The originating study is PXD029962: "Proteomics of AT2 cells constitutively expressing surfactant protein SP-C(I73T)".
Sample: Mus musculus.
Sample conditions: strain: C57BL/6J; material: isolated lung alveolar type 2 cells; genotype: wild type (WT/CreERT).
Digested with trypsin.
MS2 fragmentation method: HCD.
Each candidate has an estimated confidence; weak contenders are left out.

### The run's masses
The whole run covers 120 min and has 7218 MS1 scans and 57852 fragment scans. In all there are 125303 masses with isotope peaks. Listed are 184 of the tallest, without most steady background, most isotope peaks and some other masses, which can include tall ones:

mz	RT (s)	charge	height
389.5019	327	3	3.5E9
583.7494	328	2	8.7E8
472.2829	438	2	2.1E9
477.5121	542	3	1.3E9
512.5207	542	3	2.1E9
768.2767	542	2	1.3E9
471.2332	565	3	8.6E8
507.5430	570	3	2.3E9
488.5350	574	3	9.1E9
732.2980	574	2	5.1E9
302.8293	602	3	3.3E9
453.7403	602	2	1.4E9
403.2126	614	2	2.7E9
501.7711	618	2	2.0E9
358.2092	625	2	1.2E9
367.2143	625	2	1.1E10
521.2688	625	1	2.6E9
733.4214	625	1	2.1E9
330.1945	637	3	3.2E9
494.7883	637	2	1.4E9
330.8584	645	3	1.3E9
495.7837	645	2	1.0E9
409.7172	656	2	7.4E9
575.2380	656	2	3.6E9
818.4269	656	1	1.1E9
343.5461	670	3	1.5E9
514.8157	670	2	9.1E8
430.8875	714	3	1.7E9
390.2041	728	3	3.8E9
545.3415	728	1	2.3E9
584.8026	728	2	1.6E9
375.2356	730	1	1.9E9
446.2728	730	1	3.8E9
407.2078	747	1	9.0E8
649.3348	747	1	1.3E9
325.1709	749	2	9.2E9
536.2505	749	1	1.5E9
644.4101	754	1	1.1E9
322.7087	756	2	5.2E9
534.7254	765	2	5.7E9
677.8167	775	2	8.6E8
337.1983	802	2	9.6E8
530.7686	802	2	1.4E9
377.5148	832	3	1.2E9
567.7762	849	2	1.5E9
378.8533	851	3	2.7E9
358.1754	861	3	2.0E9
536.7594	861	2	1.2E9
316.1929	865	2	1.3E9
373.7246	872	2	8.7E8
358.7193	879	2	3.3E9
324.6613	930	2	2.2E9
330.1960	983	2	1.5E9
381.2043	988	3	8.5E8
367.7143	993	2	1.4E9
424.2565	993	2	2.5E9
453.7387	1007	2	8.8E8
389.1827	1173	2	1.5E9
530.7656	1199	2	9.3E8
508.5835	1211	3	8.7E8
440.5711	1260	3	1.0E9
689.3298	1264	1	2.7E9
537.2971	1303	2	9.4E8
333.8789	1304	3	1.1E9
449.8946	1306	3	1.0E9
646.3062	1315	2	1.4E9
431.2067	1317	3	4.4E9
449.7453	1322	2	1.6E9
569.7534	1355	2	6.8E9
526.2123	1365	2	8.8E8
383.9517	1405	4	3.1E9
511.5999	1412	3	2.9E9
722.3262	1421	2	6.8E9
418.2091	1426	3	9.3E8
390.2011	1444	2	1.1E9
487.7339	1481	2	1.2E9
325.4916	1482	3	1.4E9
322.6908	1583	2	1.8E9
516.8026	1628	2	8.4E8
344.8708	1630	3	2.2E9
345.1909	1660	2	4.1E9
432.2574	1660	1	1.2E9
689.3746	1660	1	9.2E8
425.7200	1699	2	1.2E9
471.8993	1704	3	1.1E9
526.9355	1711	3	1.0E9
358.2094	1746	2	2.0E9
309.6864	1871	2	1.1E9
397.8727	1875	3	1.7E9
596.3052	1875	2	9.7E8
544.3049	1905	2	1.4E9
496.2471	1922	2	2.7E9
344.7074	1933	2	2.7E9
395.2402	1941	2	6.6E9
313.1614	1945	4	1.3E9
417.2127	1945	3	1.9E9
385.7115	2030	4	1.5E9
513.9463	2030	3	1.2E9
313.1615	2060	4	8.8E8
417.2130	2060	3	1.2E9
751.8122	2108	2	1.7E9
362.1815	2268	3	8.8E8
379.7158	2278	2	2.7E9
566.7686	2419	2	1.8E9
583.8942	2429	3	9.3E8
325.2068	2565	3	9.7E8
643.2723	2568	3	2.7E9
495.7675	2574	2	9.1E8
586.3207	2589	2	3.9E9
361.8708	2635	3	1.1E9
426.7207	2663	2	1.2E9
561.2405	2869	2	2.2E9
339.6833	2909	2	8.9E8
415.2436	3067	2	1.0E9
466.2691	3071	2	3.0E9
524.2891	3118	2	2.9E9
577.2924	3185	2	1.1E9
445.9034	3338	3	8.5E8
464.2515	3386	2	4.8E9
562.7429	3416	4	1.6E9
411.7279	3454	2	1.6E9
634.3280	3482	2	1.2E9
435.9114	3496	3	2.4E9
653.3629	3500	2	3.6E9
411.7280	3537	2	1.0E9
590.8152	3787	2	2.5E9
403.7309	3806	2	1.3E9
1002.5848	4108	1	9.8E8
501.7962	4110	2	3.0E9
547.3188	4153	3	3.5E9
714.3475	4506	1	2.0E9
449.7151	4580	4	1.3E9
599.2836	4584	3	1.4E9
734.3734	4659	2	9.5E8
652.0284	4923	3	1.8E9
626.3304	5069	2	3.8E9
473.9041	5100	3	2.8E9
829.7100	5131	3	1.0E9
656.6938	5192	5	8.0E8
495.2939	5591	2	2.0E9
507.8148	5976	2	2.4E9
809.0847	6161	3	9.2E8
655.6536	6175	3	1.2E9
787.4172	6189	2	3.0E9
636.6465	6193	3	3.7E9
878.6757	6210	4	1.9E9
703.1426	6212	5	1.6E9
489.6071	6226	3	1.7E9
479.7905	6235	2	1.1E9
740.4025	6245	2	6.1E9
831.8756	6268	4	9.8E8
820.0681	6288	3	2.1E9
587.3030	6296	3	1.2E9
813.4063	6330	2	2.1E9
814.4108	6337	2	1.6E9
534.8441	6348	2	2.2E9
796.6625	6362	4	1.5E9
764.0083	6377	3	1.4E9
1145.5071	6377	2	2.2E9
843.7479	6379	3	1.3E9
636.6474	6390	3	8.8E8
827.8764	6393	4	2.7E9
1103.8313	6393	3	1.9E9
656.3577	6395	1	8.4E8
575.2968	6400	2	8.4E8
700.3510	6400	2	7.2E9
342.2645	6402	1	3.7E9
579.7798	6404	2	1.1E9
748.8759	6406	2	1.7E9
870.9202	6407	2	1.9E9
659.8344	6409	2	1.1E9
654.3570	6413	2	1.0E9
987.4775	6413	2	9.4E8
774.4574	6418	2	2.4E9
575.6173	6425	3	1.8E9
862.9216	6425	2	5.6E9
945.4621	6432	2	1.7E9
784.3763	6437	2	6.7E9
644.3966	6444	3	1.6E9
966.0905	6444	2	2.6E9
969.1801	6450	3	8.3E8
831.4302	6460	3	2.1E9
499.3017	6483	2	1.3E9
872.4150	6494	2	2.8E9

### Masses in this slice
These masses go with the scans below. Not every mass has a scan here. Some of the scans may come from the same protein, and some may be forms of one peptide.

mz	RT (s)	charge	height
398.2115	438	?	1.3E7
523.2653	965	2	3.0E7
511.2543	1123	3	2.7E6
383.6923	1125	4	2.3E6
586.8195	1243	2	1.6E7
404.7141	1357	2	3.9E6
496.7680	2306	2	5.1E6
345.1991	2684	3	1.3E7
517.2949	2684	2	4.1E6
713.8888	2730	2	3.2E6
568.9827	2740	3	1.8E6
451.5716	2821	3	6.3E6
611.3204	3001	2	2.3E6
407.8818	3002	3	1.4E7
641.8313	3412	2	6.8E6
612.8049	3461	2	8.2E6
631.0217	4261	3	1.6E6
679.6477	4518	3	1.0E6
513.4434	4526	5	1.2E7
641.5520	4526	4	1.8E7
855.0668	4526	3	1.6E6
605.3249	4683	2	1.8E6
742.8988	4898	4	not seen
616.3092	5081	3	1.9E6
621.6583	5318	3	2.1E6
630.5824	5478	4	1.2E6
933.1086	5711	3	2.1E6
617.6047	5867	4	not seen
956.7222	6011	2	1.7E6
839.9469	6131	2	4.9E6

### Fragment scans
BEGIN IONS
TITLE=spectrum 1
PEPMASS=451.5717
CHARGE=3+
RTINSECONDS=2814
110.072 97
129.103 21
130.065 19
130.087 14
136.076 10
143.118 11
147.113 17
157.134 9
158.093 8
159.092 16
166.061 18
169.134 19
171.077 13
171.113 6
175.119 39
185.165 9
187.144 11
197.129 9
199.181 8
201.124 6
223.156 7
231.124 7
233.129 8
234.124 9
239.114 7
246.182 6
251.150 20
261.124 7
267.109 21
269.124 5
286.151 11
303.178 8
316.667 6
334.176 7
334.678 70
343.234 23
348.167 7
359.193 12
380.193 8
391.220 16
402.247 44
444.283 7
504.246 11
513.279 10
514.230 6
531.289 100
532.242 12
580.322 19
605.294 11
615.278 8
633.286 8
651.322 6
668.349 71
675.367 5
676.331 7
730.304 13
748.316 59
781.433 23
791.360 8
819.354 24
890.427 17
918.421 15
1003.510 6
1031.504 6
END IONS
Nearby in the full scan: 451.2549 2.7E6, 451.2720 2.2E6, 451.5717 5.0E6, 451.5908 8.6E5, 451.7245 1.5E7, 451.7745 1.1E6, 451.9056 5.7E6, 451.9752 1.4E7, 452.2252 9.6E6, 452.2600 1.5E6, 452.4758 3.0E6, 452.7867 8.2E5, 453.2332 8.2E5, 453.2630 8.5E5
Proposed peptides:
- KHDNWDLTPVK [90%]
Fragment ions:
  147.113 y1 +K
  246.182 y2 +V
  343.234 y3 +P
  444.283 y4 +T
  129.103 y1-H2O
  130.087 y1-NH3
  239.114 b4-H2O^2
  110.072 imm(H)
  159.092 imm(W)

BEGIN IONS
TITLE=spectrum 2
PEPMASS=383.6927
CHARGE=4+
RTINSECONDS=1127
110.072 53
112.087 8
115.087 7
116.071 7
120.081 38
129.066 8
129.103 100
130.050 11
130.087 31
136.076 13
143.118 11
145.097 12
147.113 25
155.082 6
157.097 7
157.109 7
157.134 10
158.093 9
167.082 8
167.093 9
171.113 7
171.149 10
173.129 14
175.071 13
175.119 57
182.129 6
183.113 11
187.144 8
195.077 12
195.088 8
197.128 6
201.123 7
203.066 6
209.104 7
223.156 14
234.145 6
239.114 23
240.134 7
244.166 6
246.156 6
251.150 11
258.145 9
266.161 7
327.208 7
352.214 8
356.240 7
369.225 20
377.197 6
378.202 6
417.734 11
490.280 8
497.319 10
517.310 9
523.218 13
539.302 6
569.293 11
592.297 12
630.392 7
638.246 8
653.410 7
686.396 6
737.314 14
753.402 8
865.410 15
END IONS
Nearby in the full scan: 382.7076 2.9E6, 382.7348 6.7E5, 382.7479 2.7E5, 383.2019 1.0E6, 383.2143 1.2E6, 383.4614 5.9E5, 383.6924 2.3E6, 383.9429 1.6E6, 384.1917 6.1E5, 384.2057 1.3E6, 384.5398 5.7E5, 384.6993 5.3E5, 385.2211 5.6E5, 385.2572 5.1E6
Proposed peptides:
- LDSLTHKVDSC(cam)EK [90%]
Fragment ions:
  147.113 y1 +K
  523.218 y4 +SC(cam)E
  638.246 y5 +D
  737.314 y6 +V
  865.410 y7 +K
  129.103 y1-H2O
  130.087 y1-NH3
  258.145 y2-H2O
  201.123 a2
  110.072 imm(H)

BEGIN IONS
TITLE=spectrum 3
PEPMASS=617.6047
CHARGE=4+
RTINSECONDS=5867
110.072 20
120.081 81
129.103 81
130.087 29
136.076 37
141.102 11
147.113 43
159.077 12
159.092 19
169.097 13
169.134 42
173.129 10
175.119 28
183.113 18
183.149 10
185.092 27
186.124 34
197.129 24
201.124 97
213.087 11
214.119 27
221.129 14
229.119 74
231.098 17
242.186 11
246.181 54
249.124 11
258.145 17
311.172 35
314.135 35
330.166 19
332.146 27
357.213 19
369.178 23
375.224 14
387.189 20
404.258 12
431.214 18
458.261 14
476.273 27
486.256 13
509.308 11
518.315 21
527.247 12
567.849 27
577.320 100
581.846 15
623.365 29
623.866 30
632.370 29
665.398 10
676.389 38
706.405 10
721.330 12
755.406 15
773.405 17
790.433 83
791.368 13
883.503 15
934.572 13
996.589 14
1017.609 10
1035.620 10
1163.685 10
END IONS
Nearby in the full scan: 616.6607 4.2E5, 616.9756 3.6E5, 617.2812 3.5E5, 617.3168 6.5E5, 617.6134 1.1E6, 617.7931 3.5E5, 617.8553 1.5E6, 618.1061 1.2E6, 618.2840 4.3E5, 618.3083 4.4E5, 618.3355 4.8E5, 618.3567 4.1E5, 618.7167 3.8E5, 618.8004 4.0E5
Proposed peptides:
- VETGVLKPGMVVTVAPVNVTTEVK [90%]
Fragment ions:
  147.113 y1 +K
  246.181 y2 +V
  375.224 y3 +E
  476.273 y4 +T
  577.320 y5 +T
  676.389 y6 +V
  790.433 y7 +N
  229.119 b2 +VE
  330.166 b3 +T
  387.189 b4 +G
  486.256 b5 +V
  129.103 y1-H2O
  130.087 y1-NH3
  357.213 y3-H2O
  458.261 y4-H2O
  773.405 y7-NH3
  369.178 b4-H2O
  201.124 a2
  141.102 internal AP-CO
  159.077 internal TG
  169.097 internal AP
  169.134 internal PV-CO
  186.124 internal VN-CO
  197.129 internal PV
  213.087 internal ET-H2O
  214.119 internal VN
  231.098 internal ET
  242.186 internal LK
  258.145 internal TGV
  311.172 internal PVN
  314.135 internal TTE-H2O
  332.146 internal TTE
  431.214 internal VTTE

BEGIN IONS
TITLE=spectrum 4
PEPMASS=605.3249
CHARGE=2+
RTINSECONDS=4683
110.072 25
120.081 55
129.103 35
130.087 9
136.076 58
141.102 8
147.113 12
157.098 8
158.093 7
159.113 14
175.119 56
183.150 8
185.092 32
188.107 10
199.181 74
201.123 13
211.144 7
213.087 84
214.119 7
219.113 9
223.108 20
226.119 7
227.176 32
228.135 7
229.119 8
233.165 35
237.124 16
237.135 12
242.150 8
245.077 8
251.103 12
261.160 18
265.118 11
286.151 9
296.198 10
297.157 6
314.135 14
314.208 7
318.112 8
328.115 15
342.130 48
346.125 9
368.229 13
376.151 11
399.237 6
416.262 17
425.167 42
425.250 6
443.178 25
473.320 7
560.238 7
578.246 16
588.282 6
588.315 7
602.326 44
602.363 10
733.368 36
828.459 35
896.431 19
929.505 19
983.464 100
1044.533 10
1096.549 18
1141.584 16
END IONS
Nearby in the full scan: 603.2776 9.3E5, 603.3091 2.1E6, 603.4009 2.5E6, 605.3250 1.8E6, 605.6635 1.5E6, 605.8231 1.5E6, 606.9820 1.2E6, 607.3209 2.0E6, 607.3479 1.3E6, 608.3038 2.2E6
Proposed peptides:
- ILSYMGELQR [90%]
Fragment ions:
  175.119 y1 +R
  416.262 y3 +LQ
  602.326 y5 +GE
  733.368 y6 +M
  896.431 y7 +Y
  983.464 y8 +S
  1096.549 y9 +L
  227.176 b2 +IL
  314.208 b3 +S
  158.093 y1-NH3
  286.151 y2-NH3
  399.237 y3-NH3
  296.198 b3-H2O
  199.181 a2
  318.112 internal MGE
  136.076 imm(Y)

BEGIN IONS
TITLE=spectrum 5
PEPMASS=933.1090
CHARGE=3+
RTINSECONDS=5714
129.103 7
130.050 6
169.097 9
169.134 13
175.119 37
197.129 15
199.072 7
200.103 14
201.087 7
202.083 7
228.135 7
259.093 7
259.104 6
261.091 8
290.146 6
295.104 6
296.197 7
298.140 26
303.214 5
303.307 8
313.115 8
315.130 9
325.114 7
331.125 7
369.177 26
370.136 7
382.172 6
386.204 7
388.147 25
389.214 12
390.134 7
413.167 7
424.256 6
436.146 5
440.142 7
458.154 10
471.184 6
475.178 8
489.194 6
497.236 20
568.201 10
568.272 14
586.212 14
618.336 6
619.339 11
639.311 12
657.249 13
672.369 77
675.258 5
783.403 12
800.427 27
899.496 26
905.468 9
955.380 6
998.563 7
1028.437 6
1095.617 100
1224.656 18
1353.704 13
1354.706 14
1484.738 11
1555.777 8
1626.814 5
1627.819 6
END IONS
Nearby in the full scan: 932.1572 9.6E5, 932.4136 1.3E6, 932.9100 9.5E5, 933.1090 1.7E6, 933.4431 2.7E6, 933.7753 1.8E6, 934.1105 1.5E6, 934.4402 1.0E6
Proposed peptides:
- (ac)-SSNGTDAPAEAQAAMEEPVVQPSVVDR [99%]
Fragment ions:
  175.119 y1 +R
  290.146 y2 +D
  389.214 y3 +V
  672.369 y6 +PSV
  800.427 y7 +Q
  899.496 y8 +V
  998.563 y9 +V
  1095.617 y10 +P
  1224.656 y11 +E
  1353.704 y12 +E
  1484.738 y13 +M
  1555.777 y14 +A
  1626.814 y15 +A
  130.050 b1 +(ac)-S
  331.125 b3 +SN
  388.147 b4 +G
  489.194 b5 +T
  675.258 b7 +DA
  783.403 y7-NH3
  199.072 b2-H2O
  313.115 b3-H2O
  370.136 b4-H2O
  471.184 b5-H2O
  586.212 b6-H2O
  657.249 b7-H2O
  169.097 internal AP
  169.134 internal PV-CO
  197.129 internal PV
  200.103 internal AQ
  201.087 internal AE
  202.083 internal SN
  228.135 internal VQ
  259.093 internal EE
  259.104 internal SNG
  261.091 internal ME
  296.197 internal PVV
  298.140 internal PAE
  369.177 internal APAE
  390.134 internal MEE
  424.256 internal PVVQ
  497.236 internal PAEAQ
  568.272 internal PAEAQA
  1354.706 y12 isotope
  1627.819 y15 isotope

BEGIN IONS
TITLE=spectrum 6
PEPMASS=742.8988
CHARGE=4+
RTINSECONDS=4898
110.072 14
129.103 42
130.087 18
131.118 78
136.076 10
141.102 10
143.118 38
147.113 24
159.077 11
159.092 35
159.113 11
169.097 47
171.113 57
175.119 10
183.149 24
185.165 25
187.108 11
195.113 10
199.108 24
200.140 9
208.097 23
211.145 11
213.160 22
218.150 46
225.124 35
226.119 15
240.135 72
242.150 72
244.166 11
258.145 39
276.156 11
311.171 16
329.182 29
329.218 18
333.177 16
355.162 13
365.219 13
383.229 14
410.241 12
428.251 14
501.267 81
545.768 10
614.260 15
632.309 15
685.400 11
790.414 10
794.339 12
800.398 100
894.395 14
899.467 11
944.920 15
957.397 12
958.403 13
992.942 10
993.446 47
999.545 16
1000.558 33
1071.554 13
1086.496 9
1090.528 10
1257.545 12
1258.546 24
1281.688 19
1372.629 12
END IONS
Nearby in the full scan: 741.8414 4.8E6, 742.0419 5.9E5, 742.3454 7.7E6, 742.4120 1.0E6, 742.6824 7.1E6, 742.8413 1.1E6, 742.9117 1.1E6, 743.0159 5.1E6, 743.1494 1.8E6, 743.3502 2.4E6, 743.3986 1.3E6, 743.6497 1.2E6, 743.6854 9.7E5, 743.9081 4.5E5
Proposed peptides:
- VSAVAVAPTSVHSSVGHTPIATVPAMPQEK [90%]
Fragment ions:
  147.113 y1 +K
  276.156 y2 +E
  501.267 y4 +PQ
  632.309 y5 +M
  800.398 y7 +PA
  899.467 y8 +V
  1071.554 y10 +AT
  1281.688 y12 +PI
  187.108 b2 +VS
  258.145 b3 +A
  428.251 b5 +VA
  129.103 y1-H2O
  130.087 y1-NH3
  169.097 b2-H2O
  240.135 b3-H2O
  410.241 b5-H2O
  159.113 a2
  329.182 internal SAVA
  355.162 internal PQE
  383.229 internal TPIA
  110.072 imm(H)
Probably mixed in: LQPTWNDLGDKYNSMEDAK (3+, m/z 742.35): y2 218.150, b2 242.150, y3 333.177, y7 794.339, y8 957.397, y11 1257.545

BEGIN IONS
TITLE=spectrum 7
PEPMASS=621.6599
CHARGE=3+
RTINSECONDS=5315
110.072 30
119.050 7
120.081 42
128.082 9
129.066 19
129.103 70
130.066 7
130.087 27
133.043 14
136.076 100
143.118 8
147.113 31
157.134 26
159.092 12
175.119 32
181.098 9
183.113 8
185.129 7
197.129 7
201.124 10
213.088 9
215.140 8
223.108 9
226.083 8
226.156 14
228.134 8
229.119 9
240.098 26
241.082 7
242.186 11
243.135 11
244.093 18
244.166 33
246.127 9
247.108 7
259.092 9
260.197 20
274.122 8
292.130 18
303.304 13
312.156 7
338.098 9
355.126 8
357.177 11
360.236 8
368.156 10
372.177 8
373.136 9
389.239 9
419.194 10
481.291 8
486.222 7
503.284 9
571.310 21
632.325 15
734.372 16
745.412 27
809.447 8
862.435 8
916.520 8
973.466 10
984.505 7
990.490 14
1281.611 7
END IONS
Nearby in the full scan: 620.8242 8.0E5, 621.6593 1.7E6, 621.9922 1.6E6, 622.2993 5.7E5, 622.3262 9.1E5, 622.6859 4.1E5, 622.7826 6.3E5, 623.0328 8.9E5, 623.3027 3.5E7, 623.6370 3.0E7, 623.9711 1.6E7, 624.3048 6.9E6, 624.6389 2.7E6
Proposed peptides:
- KALEEYQQQLENELK [99%]
Fragment ions:
  147.113 y1 +K
  260.197 y2 +L
  389.239 y3 +E
  503.284 y4 +N
  632.325 y5 +E
  745.412 y6 +L
  571.310 b5
  734.372 b6 +Y
  862.435 b7 +Q
  990.490 b8 +Q
  129.103 y1-H2O
  130.087 y1-NH3
  242.186 y2-H2O
  984.505 y8-NH3
  183.113 b2-NH3
  973.466 b8-NH3
  355.126 internal ENE-H2O
  357.177 internal LEN
  372.177 internal LEE
  373.136 internal ENE
  486.222 internal LENE
  136.076 imm(Y)

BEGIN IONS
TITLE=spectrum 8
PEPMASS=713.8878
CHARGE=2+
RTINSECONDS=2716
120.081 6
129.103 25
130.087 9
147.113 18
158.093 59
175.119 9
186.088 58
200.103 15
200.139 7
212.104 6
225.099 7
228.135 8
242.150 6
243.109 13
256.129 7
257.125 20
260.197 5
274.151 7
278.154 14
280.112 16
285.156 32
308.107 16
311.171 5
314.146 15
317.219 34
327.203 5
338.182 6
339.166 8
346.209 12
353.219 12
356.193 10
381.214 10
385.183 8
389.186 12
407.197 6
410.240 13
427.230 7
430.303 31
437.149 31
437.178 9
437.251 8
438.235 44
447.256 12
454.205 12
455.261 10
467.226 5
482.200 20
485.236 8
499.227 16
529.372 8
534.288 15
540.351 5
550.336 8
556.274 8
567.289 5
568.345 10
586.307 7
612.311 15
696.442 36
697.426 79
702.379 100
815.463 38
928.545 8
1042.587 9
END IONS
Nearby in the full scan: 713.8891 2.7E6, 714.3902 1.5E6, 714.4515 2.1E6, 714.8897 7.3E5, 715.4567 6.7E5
Proposed peptides:
- (cam)-GAAQNIIPASTGAAK [70%]
Fragment ions:
  147.113 y1 +K
  346.209 y4 +GAA
  447.256 y5 +T
  534.288 y6 +S
  702.379 y8 +PA
  815.463 y9 +I
  928.545 y10 +I
  1042.587 y11 +N
  186.088 b2 +(cam)-GA
  257.125 b3 +A
  385.183 b4 +Q
  499.227 b5 +N
  612.311 b6 +I
  129.103 y1-H2O
  130.087 y1-NH3
  200.139 y2-H2O
  482.200 b5-NH3
  158.093 a2
  200.103 internal GAA
  256.129 internal PAS
  314.146 internal AQN
  356.193 internal QNI
  427.230 internal AQNI
  485.236 internal PASTGA

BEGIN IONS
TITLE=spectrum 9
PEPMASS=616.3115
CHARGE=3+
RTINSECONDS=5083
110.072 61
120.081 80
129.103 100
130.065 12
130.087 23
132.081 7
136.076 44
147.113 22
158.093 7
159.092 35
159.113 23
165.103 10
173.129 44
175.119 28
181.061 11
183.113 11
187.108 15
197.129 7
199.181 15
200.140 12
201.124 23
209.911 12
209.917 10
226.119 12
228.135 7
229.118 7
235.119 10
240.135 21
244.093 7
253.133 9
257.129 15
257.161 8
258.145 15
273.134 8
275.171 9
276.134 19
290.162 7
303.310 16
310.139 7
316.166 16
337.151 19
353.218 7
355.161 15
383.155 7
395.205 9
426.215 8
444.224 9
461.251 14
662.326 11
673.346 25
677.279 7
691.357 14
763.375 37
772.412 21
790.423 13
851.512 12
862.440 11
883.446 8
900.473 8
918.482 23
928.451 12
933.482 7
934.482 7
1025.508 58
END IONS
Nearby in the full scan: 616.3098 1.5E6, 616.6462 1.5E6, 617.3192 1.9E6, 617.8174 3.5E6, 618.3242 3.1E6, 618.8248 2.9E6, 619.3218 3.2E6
Proposed peptides:
- EKWENLNAVTSNWQK [99%]
Fragment ions:
  147.113 y1 +K
  275.171 y2 +Q
  461.251 y3 +W
  662.326 y5 +SN
  763.375 y6 +T
  862.440 y7 +V
  933.482 y8 +A
  258.145 b2 +EK
  444.224 b3 +W
  129.103 y1-H2O
  130.087 y1-NH3
  257.161 y2-H2O
  240.135 b2-H2O
  426.215 b3-H2O
  159.092 imm(W)
  934.482 y8 isotope

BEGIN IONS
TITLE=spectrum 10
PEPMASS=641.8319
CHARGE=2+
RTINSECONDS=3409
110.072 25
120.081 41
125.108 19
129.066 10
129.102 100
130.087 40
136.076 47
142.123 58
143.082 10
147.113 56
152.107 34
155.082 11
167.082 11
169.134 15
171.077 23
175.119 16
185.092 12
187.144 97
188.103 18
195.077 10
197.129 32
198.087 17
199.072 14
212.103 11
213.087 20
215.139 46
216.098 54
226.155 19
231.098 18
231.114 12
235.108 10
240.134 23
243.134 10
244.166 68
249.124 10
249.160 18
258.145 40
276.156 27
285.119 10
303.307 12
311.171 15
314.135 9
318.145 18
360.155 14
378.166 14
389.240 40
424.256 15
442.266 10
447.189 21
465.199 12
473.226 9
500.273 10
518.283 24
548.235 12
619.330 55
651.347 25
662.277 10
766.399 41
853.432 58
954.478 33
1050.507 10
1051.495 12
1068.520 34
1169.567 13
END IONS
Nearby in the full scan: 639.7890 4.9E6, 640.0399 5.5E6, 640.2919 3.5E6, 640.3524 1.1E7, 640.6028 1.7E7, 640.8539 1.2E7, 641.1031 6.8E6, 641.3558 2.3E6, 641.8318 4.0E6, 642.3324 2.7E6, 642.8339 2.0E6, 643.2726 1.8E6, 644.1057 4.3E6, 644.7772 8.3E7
Proposed peptides:
- LTNTSFTEIEK [99%]
Fragment ions:
  147.113 y1 +K
  276.156 y2 +E
  389.240 y3 +I
  518.283 y4 +E
  619.330 y5 +T
  766.399 y6 +F
  853.432 y7 +S
  954.478 y8 +T
  1068.520 y9 +N
  1169.567 y10 +T
  215.139 b2 +LT
  129.102 y1-H2O
  130.087 y1-NH3
  258.145 y2-H2O
  500.273 y4-H2O
  1050.507 y9-H2O
  1051.495 y9-NH3
  197.129 b2-H2O
  311.171 b3-H2O
  187.144 a2
  188.103 internal TN-CO
  198.087 internal TN-H2O
  213.087 internal TE-H2O
  216.098 internal TN
  231.098 internal TE
  231.114 internal FT-H2O
  235.108 internal SF
  243.134 internal EI
  249.124 internal FT
  360.155 internal FTE-H2O
  378.166 internal FTE
  465.199 internal SFTE
  473.226 internal TEIE
  120.081 imm(F)

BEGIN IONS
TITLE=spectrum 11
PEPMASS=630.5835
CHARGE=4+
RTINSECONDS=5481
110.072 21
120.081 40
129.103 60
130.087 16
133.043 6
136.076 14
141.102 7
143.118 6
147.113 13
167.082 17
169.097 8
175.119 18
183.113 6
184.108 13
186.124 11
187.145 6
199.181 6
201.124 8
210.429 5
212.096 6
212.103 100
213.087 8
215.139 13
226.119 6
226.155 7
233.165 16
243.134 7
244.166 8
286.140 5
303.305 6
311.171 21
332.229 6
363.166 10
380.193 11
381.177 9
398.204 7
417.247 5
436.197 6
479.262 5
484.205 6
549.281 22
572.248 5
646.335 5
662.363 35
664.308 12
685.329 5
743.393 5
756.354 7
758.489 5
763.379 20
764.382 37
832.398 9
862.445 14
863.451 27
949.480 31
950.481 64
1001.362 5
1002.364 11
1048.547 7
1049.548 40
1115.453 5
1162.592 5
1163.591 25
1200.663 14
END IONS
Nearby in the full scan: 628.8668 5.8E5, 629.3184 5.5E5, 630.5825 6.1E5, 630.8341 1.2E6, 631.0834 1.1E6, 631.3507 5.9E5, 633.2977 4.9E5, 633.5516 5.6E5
Proposed peptides:
- GKLTGMAFRVPTPN(deam)VSVVDLTC(cam)R [80%]
- GKLTGMAFRVPTPNVSVVDLTC(cam)R with an M+1 precursor [10%]
Fragment ions for the leading candidate:
  175.119 y1 +R
  436.197 y3 +TC(cam)
  549.281 y4 +L
  664.308 y5 +D
  763.379 y6 +V
  862.445 y7 +V
  949.480 y8 +S
  1048.547 y9 +V
  186.124 b2 +GK
  169.097 b2-NH3
  141.102 b3-H2O^2
  120.081 imm(F)
  133.043 imm(C(cam))

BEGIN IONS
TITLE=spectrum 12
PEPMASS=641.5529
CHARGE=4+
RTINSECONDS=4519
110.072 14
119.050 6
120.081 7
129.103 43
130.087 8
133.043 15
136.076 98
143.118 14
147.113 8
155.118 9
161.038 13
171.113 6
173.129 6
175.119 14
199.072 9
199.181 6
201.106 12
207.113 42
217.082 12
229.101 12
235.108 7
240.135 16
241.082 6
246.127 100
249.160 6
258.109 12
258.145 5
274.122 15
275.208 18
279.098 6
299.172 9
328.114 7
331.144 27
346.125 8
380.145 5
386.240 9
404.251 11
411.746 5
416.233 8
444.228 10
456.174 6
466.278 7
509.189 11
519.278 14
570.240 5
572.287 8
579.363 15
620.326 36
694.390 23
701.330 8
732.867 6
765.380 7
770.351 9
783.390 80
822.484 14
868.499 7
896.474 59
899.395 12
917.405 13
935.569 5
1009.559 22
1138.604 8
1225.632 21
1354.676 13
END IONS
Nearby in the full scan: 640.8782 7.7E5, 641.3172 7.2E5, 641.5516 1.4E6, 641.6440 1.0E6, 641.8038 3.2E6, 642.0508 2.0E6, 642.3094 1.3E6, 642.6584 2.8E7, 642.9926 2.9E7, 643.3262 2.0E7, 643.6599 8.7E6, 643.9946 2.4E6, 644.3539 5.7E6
Proposed peptides:
- AYDATTHFETTC(cam)DDIKDIYKR [90%]
Fragment ions:
  175.119 y1 +R
  466.278 y3 +YK
  579.363 y4 +I
  694.390 y5 +D
  822.484 y6 +K
  411.746 y6^2
  935.569 y7 +I
  235.108 b2 +AY
  207.113 a2
  110.072 imm(H)
  120.081 imm(F)
  133.043 imm(C(cam))
  136.076 imm(Y)

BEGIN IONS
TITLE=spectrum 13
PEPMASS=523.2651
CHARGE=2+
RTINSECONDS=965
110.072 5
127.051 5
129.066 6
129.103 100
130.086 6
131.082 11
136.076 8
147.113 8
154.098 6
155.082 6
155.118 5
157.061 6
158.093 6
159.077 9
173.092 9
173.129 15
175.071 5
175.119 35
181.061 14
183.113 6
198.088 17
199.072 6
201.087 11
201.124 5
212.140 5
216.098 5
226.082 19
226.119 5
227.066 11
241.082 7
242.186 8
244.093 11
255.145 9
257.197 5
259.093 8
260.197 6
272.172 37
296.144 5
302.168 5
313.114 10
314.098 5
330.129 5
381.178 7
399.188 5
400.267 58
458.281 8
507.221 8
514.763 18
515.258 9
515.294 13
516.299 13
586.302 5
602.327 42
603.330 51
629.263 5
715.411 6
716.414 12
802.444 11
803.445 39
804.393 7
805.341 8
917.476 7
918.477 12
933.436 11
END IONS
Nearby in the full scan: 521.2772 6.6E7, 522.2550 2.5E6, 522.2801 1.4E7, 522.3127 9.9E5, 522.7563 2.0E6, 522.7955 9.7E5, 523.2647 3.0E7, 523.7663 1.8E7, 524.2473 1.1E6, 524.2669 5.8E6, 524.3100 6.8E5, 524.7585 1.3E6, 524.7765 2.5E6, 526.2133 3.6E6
Proposed peptides:
- QDSLSDKPR [90%]
Fragment ions:
  175.119 y1 +R
  272.172 y2 +P
  400.267 y3 +K
  515.294 y4 +D
  602.327 y5 +S
  715.411 y6 +L
  802.444 y7 +S
  917.476 y8 +D
  244.093 b2 +QD
  158.093 y1-NH3
  255.145 y2-NH3
  226.082 b2-H2O
  227.066 b2-NH3
  313.114 b3-H2O
  314.098 b3-NH3
  216.098 a2

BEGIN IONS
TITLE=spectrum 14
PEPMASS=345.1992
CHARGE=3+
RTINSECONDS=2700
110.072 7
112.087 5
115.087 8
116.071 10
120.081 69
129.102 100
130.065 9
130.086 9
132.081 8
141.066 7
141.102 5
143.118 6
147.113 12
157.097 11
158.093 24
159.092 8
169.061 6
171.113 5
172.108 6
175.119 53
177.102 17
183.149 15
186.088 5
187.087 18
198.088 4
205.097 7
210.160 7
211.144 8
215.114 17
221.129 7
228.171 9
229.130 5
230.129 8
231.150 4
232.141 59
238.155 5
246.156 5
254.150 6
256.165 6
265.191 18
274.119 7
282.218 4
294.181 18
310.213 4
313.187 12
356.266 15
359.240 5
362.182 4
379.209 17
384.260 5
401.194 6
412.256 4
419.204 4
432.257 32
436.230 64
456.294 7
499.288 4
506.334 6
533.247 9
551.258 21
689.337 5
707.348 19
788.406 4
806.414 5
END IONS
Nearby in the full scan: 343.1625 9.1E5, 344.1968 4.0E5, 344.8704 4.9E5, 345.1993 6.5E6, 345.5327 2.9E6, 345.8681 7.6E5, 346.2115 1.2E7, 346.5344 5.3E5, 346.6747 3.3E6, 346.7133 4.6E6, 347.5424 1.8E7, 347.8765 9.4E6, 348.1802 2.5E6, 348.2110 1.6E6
Proposed peptides:
- VKVGVN(deam)GFGR [95%]
Fragment ions:
  175.119 y1 +R
  232.141 y2 +G
  379.209 y3 +F
  436.230 y4 +G
  551.258 y5 +N(deam)
  707.348 y7 +GV
  806.414 y8 +V
  228.171 b2 +VK
  384.260 b4 +VG
  158.093 y1-NH3
  215.114 y2-NH3
  362.182 y3-NH3
  419.204 y4-NH3
  210.160 b2-H2O
  211.144 b2-NH3
  310.213 b3-NH3
  356.266 a4
  129.102 internal VG-CO
  157.097 internal VG
  177.102 internal GF-CO
  205.097 internal GF
  256.165 internal VGV
  112.087 imm(R-NH3)
  120.081 imm(F)

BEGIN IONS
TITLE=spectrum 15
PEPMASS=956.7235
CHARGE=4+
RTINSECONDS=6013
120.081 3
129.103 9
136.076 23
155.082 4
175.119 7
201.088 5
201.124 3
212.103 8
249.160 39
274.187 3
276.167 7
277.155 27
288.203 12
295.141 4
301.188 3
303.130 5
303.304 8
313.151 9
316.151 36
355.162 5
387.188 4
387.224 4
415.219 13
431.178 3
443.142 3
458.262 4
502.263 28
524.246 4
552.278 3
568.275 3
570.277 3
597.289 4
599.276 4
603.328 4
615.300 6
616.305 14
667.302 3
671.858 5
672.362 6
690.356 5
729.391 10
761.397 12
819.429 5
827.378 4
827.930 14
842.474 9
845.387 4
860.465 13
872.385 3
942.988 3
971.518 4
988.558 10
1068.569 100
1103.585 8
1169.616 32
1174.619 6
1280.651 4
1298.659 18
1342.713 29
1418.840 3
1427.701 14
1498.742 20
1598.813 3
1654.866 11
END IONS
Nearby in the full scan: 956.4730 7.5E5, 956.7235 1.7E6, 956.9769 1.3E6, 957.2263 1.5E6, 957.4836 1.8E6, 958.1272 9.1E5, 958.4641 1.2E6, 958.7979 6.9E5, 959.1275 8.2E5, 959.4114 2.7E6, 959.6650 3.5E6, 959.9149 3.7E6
Proposed peptides:
- IYISNTFSPSKADGDNAGTAGTPGGTPAADKVASWELR with an M+1 precursor [80%]
Fragment ions:
  175.119 y1 +R
  288.203 y2 +L
  603.328 y4 +WE
  690.356 y5 +S
  761.397 y6 +A
  860.465 y7 +V
  988.558 y8 +K
  1103.585 y9 +D
  1174.619 y10 +A
  1342.713 y12 +PA
  671.858 y12^2
  1654.866 y16
  827.930 y16^2
  277.155 b2 +IY
  819.429 y16-NH3^2
  249.160 a2
  212.103 internal PGG
  303.130 internal SNT
  313.151 internal GTPG
  355.162 internal PAAD
  120.081 imm(F)
  136.076 imm(Y)
  672.362 y12^2 isotope

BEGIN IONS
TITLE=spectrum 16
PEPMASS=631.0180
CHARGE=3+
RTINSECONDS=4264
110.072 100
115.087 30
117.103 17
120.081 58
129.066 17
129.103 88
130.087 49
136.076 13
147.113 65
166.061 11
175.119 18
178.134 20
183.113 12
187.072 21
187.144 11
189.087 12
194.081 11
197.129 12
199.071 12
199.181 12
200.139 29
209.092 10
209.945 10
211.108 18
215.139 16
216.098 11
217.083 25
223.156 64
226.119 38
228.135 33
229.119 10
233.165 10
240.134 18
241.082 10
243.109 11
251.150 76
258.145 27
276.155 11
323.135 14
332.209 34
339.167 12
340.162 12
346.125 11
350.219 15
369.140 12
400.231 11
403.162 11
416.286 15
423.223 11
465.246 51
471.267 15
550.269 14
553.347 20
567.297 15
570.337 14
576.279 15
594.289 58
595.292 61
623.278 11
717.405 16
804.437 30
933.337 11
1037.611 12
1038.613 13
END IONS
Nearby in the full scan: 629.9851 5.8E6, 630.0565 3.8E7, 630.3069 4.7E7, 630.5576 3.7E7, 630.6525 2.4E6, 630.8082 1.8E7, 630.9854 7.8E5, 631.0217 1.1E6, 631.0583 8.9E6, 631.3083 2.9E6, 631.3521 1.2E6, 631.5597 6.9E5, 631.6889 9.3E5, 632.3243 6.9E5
Proposed peptides:
- VQQAGELQNGTLVHGVLK [90%]
Fragment ions:
  147.113 y1 +K
  416.286 y4 +GVL
  553.347 y5 +H
  1037.611 y10
  228.135 b2 +VQ
  129.103 y1-H2O
  130.087 y1-NH3
  211.108 b2-NH3
  339.167 b3-NH3
  200.139 a2
  350.219 internal LVH
  110.072 imm(H)
  1038.613 y10 isotope

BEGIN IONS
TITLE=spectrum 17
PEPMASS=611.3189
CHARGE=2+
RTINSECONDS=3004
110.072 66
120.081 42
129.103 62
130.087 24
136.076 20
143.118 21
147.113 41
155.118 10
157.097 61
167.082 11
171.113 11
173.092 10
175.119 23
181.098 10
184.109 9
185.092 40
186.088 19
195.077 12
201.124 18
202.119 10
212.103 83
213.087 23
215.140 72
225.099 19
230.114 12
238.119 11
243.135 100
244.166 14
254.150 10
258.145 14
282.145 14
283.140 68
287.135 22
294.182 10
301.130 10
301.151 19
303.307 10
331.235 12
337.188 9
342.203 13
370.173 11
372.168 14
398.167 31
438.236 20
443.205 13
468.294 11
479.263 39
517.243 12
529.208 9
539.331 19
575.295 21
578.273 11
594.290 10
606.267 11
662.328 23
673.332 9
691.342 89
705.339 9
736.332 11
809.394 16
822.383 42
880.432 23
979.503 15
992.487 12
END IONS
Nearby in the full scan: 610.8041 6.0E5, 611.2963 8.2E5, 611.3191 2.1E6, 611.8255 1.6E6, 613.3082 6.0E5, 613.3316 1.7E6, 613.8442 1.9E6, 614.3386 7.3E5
Proposed peptides:
- LEVAFSHYQK [99%]
Fragment ions:
  147.113 y1 +K
  438.236 y3 +YQ
  575.295 y4 +H
  662.328 y5 +S
  809.394 y6 +F
  880.432 y7 +A
  979.503 y8 +V
  243.135 b2 +LE
  342.203 b3 +V
  129.103 y1-H2O
  130.087 y1-NH3
  258.145 y2-NH3
  215.140 a2
  372.168 internal FSH
  443.205 internal AFSH
  110.072 imm(H)
  120.081 imm(F)
  136.076 imm(Y)

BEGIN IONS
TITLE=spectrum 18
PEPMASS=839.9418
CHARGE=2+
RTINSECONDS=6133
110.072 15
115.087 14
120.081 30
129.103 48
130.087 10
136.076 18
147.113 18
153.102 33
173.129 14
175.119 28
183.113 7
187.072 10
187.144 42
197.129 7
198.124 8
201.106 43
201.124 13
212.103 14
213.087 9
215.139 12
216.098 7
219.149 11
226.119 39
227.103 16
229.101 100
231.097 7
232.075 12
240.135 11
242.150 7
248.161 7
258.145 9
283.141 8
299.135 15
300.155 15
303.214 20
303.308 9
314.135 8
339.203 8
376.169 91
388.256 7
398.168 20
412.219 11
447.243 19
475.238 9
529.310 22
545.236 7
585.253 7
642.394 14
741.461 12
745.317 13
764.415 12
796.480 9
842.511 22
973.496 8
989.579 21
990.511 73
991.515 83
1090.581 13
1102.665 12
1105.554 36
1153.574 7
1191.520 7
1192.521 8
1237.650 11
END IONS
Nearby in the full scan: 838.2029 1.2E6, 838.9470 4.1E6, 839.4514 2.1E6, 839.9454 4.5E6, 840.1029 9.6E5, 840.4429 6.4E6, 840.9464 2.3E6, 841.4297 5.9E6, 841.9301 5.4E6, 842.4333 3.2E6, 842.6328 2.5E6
Proposed peptides:
- TIPMFVPESTSTLQK [90%]
Fragment ions:
  147.113 y1 +K
  388.256 y3 +LQ
  764.415 y7
  990.511 y9 +PE
  215.139 b2 +TI
  129.103 y1-H2O
  130.087 y1-NH3
  258.145 y2-NH3
  197.129 b2-H2O
  187.144 a2
  120.081 imm(F)
  991.515 y9 isotope

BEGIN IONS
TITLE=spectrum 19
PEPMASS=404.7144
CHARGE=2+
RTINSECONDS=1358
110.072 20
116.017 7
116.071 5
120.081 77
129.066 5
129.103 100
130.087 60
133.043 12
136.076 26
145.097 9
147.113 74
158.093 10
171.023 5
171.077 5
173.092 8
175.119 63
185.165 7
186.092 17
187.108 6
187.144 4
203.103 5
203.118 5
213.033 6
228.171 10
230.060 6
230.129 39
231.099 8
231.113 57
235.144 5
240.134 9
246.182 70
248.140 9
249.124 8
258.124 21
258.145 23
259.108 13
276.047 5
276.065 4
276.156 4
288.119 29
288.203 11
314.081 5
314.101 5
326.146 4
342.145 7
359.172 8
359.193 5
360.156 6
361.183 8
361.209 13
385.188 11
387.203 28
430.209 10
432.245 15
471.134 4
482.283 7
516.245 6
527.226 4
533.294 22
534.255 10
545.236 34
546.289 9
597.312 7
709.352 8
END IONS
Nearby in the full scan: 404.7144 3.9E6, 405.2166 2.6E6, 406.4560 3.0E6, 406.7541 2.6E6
Proposed peptides:
- QFTADVK [99%]
Fragment ions:
  147.113 y1 +K
  246.182 y2 +V
  361.209 y3 +D
  432.245 y4 +A
  533.294 y5 +T
  129.103 y1-H2O
  130.087 y1-NH3
  228.171 y2-H2O
  258.145 y5-H2O^2
  258.124 b2-H2O
  259.108 b2-NH3
  359.172 b3-H2O
  360.156 b3-NH3
  430.209 b4-H2O
  545.236 b5-H2O
  248.140 a2
  145.097 internal TA-CO
  173.092 internal TA
  231.113 internal FT-H2O
  249.124 internal FT
  288.119 internal TAD
  120.081 imm(F)

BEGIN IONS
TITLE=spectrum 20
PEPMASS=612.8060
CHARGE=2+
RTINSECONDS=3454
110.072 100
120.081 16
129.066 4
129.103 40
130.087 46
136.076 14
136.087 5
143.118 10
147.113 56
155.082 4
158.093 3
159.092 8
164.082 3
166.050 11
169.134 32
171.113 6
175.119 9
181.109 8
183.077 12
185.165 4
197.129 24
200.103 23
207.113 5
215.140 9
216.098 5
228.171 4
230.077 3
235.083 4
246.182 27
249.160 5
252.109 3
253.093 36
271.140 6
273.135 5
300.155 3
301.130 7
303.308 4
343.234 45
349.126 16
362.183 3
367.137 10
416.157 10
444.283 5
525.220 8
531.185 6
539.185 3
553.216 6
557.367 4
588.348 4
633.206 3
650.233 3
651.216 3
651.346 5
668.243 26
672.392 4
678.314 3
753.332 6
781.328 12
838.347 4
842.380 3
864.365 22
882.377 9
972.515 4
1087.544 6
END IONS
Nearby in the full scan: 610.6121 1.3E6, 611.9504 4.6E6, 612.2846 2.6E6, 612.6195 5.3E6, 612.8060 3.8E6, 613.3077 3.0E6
Relative to scan 1, this peptide measures about 128.10 Da lighter. Recurring here: scan 1's y1, y2, y3 and y4.
Proposed peptides:
- HDNWDLTPVK [99%]
Fragment ions:
  147.113 y1 +K
  246.182 y2 +V
  343.234 y3 +P
  444.283 y4 +T
  557.367 y5 +L
  672.392 y6 +D
  972.515 y8 +NW
  1087.544 y9 +D
  253.093 b2 +HD
  367.137 b3 +N
  553.216 b4 +W
  668.243 b5 +D
  781.328 b6 +L
  882.377 b7 +T
  129.103 y1-H2O
  130.087 y1-NH3
  228.171 y2-H2O
  235.083 b2-H2O
  349.126 b3-H2O
  650.233 b5-H2O
  651.216 b5-NH3
  864.365 b7-H2O
  525.220 a4
  753.332 a6
  169.134 internal PV-CO
  197.129 internal PV
  215.140 internal LT
  230.077 internal DN
  273.135 internal NW-CO
  301.130 internal NW
  416.157 internal DNW
  531.185 internal DNWD
  110.072 imm(H)
  159.092 imm(W)

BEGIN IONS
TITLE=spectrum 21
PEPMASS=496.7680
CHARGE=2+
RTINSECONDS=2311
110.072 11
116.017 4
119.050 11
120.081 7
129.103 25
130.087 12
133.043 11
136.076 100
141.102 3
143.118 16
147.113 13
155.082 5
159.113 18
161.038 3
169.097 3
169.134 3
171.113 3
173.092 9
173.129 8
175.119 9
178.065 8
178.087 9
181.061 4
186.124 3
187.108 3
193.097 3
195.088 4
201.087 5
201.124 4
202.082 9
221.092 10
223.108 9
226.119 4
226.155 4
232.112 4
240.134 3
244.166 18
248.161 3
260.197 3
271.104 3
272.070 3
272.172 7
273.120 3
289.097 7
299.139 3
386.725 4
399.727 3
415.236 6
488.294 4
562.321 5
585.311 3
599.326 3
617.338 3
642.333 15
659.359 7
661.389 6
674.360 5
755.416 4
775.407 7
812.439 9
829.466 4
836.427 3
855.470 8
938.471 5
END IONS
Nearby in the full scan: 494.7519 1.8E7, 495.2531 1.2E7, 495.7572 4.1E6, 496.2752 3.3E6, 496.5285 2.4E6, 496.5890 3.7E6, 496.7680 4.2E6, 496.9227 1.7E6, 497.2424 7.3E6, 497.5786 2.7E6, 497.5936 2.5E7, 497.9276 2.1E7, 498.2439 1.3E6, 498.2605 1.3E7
Proposed peptides:
- NSPKMSSLK with an M+1 precursor [40%]
Fragment ions:
  147.113 y1 +K
  260.197 y2 +L
  202.082 b2 +NS
  299.139 b3 +P
  129.103 y1-H2O
  130.087 y1-NH3
  386.725 y7-H2O^2

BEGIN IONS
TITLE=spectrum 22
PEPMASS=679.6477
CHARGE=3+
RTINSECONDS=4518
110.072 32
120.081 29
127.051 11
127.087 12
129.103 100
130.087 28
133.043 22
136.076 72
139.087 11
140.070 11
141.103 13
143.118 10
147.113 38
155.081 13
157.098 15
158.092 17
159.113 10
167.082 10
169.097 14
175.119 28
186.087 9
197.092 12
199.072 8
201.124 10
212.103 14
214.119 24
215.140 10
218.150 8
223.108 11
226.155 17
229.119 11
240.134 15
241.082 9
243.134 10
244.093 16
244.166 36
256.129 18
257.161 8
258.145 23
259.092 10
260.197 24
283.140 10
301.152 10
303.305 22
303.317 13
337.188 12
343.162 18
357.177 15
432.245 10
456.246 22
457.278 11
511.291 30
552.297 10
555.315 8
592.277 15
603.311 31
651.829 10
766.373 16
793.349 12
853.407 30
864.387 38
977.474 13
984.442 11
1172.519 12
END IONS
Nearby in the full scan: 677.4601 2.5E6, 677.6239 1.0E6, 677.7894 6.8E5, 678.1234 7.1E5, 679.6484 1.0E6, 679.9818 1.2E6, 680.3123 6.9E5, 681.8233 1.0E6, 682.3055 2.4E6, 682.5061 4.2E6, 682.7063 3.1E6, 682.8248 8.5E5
Proposed peptides:
- VNELVEESC(cam)IANSC(cam)GDLK [99%]
Fragment ions:
  147.113 y1 +K
  260.197 y2 +L
  432.245 y4 +GD
  592.277 y5 +C(cam)
  793.349 y7 +NS
  864.387 y8 +A
  977.474 y9 +I
  214.119 b2 +VN
  343.162 b3 +E
  456.246 b4 +L
  555.315 b5 +V
  129.103 y1-H2O
  130.087 y1-NH3
  197.092 b2-NH3
  357.177 internal NEL
  133.043 imm(C(cam))
Probably mixed in: KEPGVPASVSTMSYGELER (3+, m/z 679.67): y1 175.119, b2 258.145, b5 511.291, y5 603.311, y6 766.373, y7 853.407, y8 984.442, y10 1172.519

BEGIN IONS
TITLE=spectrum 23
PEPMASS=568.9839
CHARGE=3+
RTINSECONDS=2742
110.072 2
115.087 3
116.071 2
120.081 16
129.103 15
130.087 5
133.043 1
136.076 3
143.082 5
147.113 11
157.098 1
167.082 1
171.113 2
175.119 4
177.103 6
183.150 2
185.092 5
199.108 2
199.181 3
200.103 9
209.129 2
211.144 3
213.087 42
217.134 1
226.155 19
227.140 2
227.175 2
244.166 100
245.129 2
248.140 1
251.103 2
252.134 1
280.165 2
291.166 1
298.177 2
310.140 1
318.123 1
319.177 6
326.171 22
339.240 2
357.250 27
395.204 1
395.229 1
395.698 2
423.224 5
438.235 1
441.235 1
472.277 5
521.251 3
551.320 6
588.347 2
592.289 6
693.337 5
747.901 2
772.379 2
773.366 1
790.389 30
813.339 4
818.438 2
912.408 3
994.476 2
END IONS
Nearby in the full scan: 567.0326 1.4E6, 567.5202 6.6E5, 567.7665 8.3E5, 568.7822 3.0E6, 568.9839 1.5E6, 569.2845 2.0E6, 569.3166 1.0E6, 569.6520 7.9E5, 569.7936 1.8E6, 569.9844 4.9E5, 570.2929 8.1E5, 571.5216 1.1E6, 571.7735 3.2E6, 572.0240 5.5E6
Proposed peptides:
- IPSTAVSRPIATGYGSK [90%]
Fragment ions:
  147.113 y1 +K
  291.166 y3 +GS
  747.901 y15^2
  211.144 b2 +IP
  298.177 b3 +S
  129.103 y1-H2O
  130.087 y1-NH3
  438.235 y9-H2O^2
  280.165 b3-H2O
  551.320 b6-H2O
  183.150 a2
  136.076 imm(Y)
Probably mixed in: AAGFPTASVC(cam)R (2+, m/z 568.78): b2 143.082, y1 175.119, b3 200.103, y4 521.251, y5 592.289, y6 693.337, y7 790.389, y9 994.476

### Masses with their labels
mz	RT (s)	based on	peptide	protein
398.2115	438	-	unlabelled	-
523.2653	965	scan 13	QDSLSDKPR	Pon3
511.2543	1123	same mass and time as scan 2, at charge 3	LDSLTHKVDSC(cam)EK	Clcc1
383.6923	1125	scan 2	LDSLTHKVDSC(cam)EK	Clcc1
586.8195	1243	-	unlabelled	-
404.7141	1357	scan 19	QFTADVK	Sugt1
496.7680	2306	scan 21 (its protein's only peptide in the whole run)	NSPKMSSLK with an M+1 precursor (only a guess)	Myo10, if the peptide is right (rests on one peptide)
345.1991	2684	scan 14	VKVGVN(deam)GFGR	Gapdh
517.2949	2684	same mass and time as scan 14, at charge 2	VKVGVN(deam)GFGR	Gapdh
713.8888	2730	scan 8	(cam)-GAAQNIIPASTGAAK (uncertain)	Gapdh, if the peptide is right
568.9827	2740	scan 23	IPSTAVSRPIATGYGSK	Ift88
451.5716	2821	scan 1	KHDNWDLTPVK	Pon3
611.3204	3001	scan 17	LEVAFSHYQK	Sftpd
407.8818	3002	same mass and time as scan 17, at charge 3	LEVAFSHYQK	Sftpd
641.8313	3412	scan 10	LTNTSFTEIEK	Arfgap3
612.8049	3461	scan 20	HDNWDLTPVK	Pon3
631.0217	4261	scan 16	VQQAGELQNGTLVHGVLK	Rtkn
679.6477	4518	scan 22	VNELVEESC(cam)IANSC(cam)GDLK	Ift88
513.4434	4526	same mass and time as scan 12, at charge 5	AYDATTHFETTC(cam)DDIKDIYKR	Gdi2
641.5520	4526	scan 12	AYDATTHFETTC(cam)DDIKDIYKR	Gdi2
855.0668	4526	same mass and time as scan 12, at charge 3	AYDATTHFETTC(cam)DDIKDIYKR	Gdi2
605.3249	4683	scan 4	ILSYMGELQR	Rtkn
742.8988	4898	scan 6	VSAVAVAPTSVHSSVGHTPIATVPAMPQEK	Rrbp1
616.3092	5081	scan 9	EKWENLNAVTSNWQK	Utrn
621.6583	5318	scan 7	KALEEYQQQLENELK	Utrn
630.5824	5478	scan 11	GKLTGMAFRVPTPN(deam)VSVVDLTC(cam)R (uncertain)	Gapdh (or a close relative)
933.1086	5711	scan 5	(ac)-SSNGTDAPAEAQAAMEEPVVQPSVVDR	Plin3
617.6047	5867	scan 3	VETGVLKPGMVVTVAPVNVTTEVK	a variant or close relative of Eef1a1
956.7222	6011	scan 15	IYISNTFSPSKADGDNAGTAGTPGGTPAADKVASWELR with an M+1 precursor (uncertain)	Smarcd2, if the peptide is right
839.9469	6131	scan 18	TIPMFVPESTSTLQK	B9d1

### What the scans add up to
- Scans 1, 13 and 20: 3 peptides of Serum paraoxonase/lactonase 3 (Pon3, Q62087). These scans cover residues 249-259 and 307-315 of its 354 residues.
- Scans 4 and 16: 2 peptides of Rhotekin (Rtkn, Q8C6B2). These scans cover residues 82-91 and 318-335 of its 564 residues.
- Scans 7 and 9: 2 peptides of Utrophin (Utrn, E9Q6R7). These scans cover residues 891-905 and 2668-2682 of its 3430 residues.
- Scans 11 and 14: 2 peptides of Glyceraldehyde-3-phosphate dehydrogenase (Gapdh, P16858). These scans cover residues 2-11 and 224-246 of its 333 residues. 1 of the peptides could also come from a close relative. Scan 8 may belong here too.
- Scans 22 and 23: 2 peptides of Intraflagellar transport protein 88 homolog (Ift88, Q61371). These scans cover residues 55-71 and 144-161 of its 824 residues.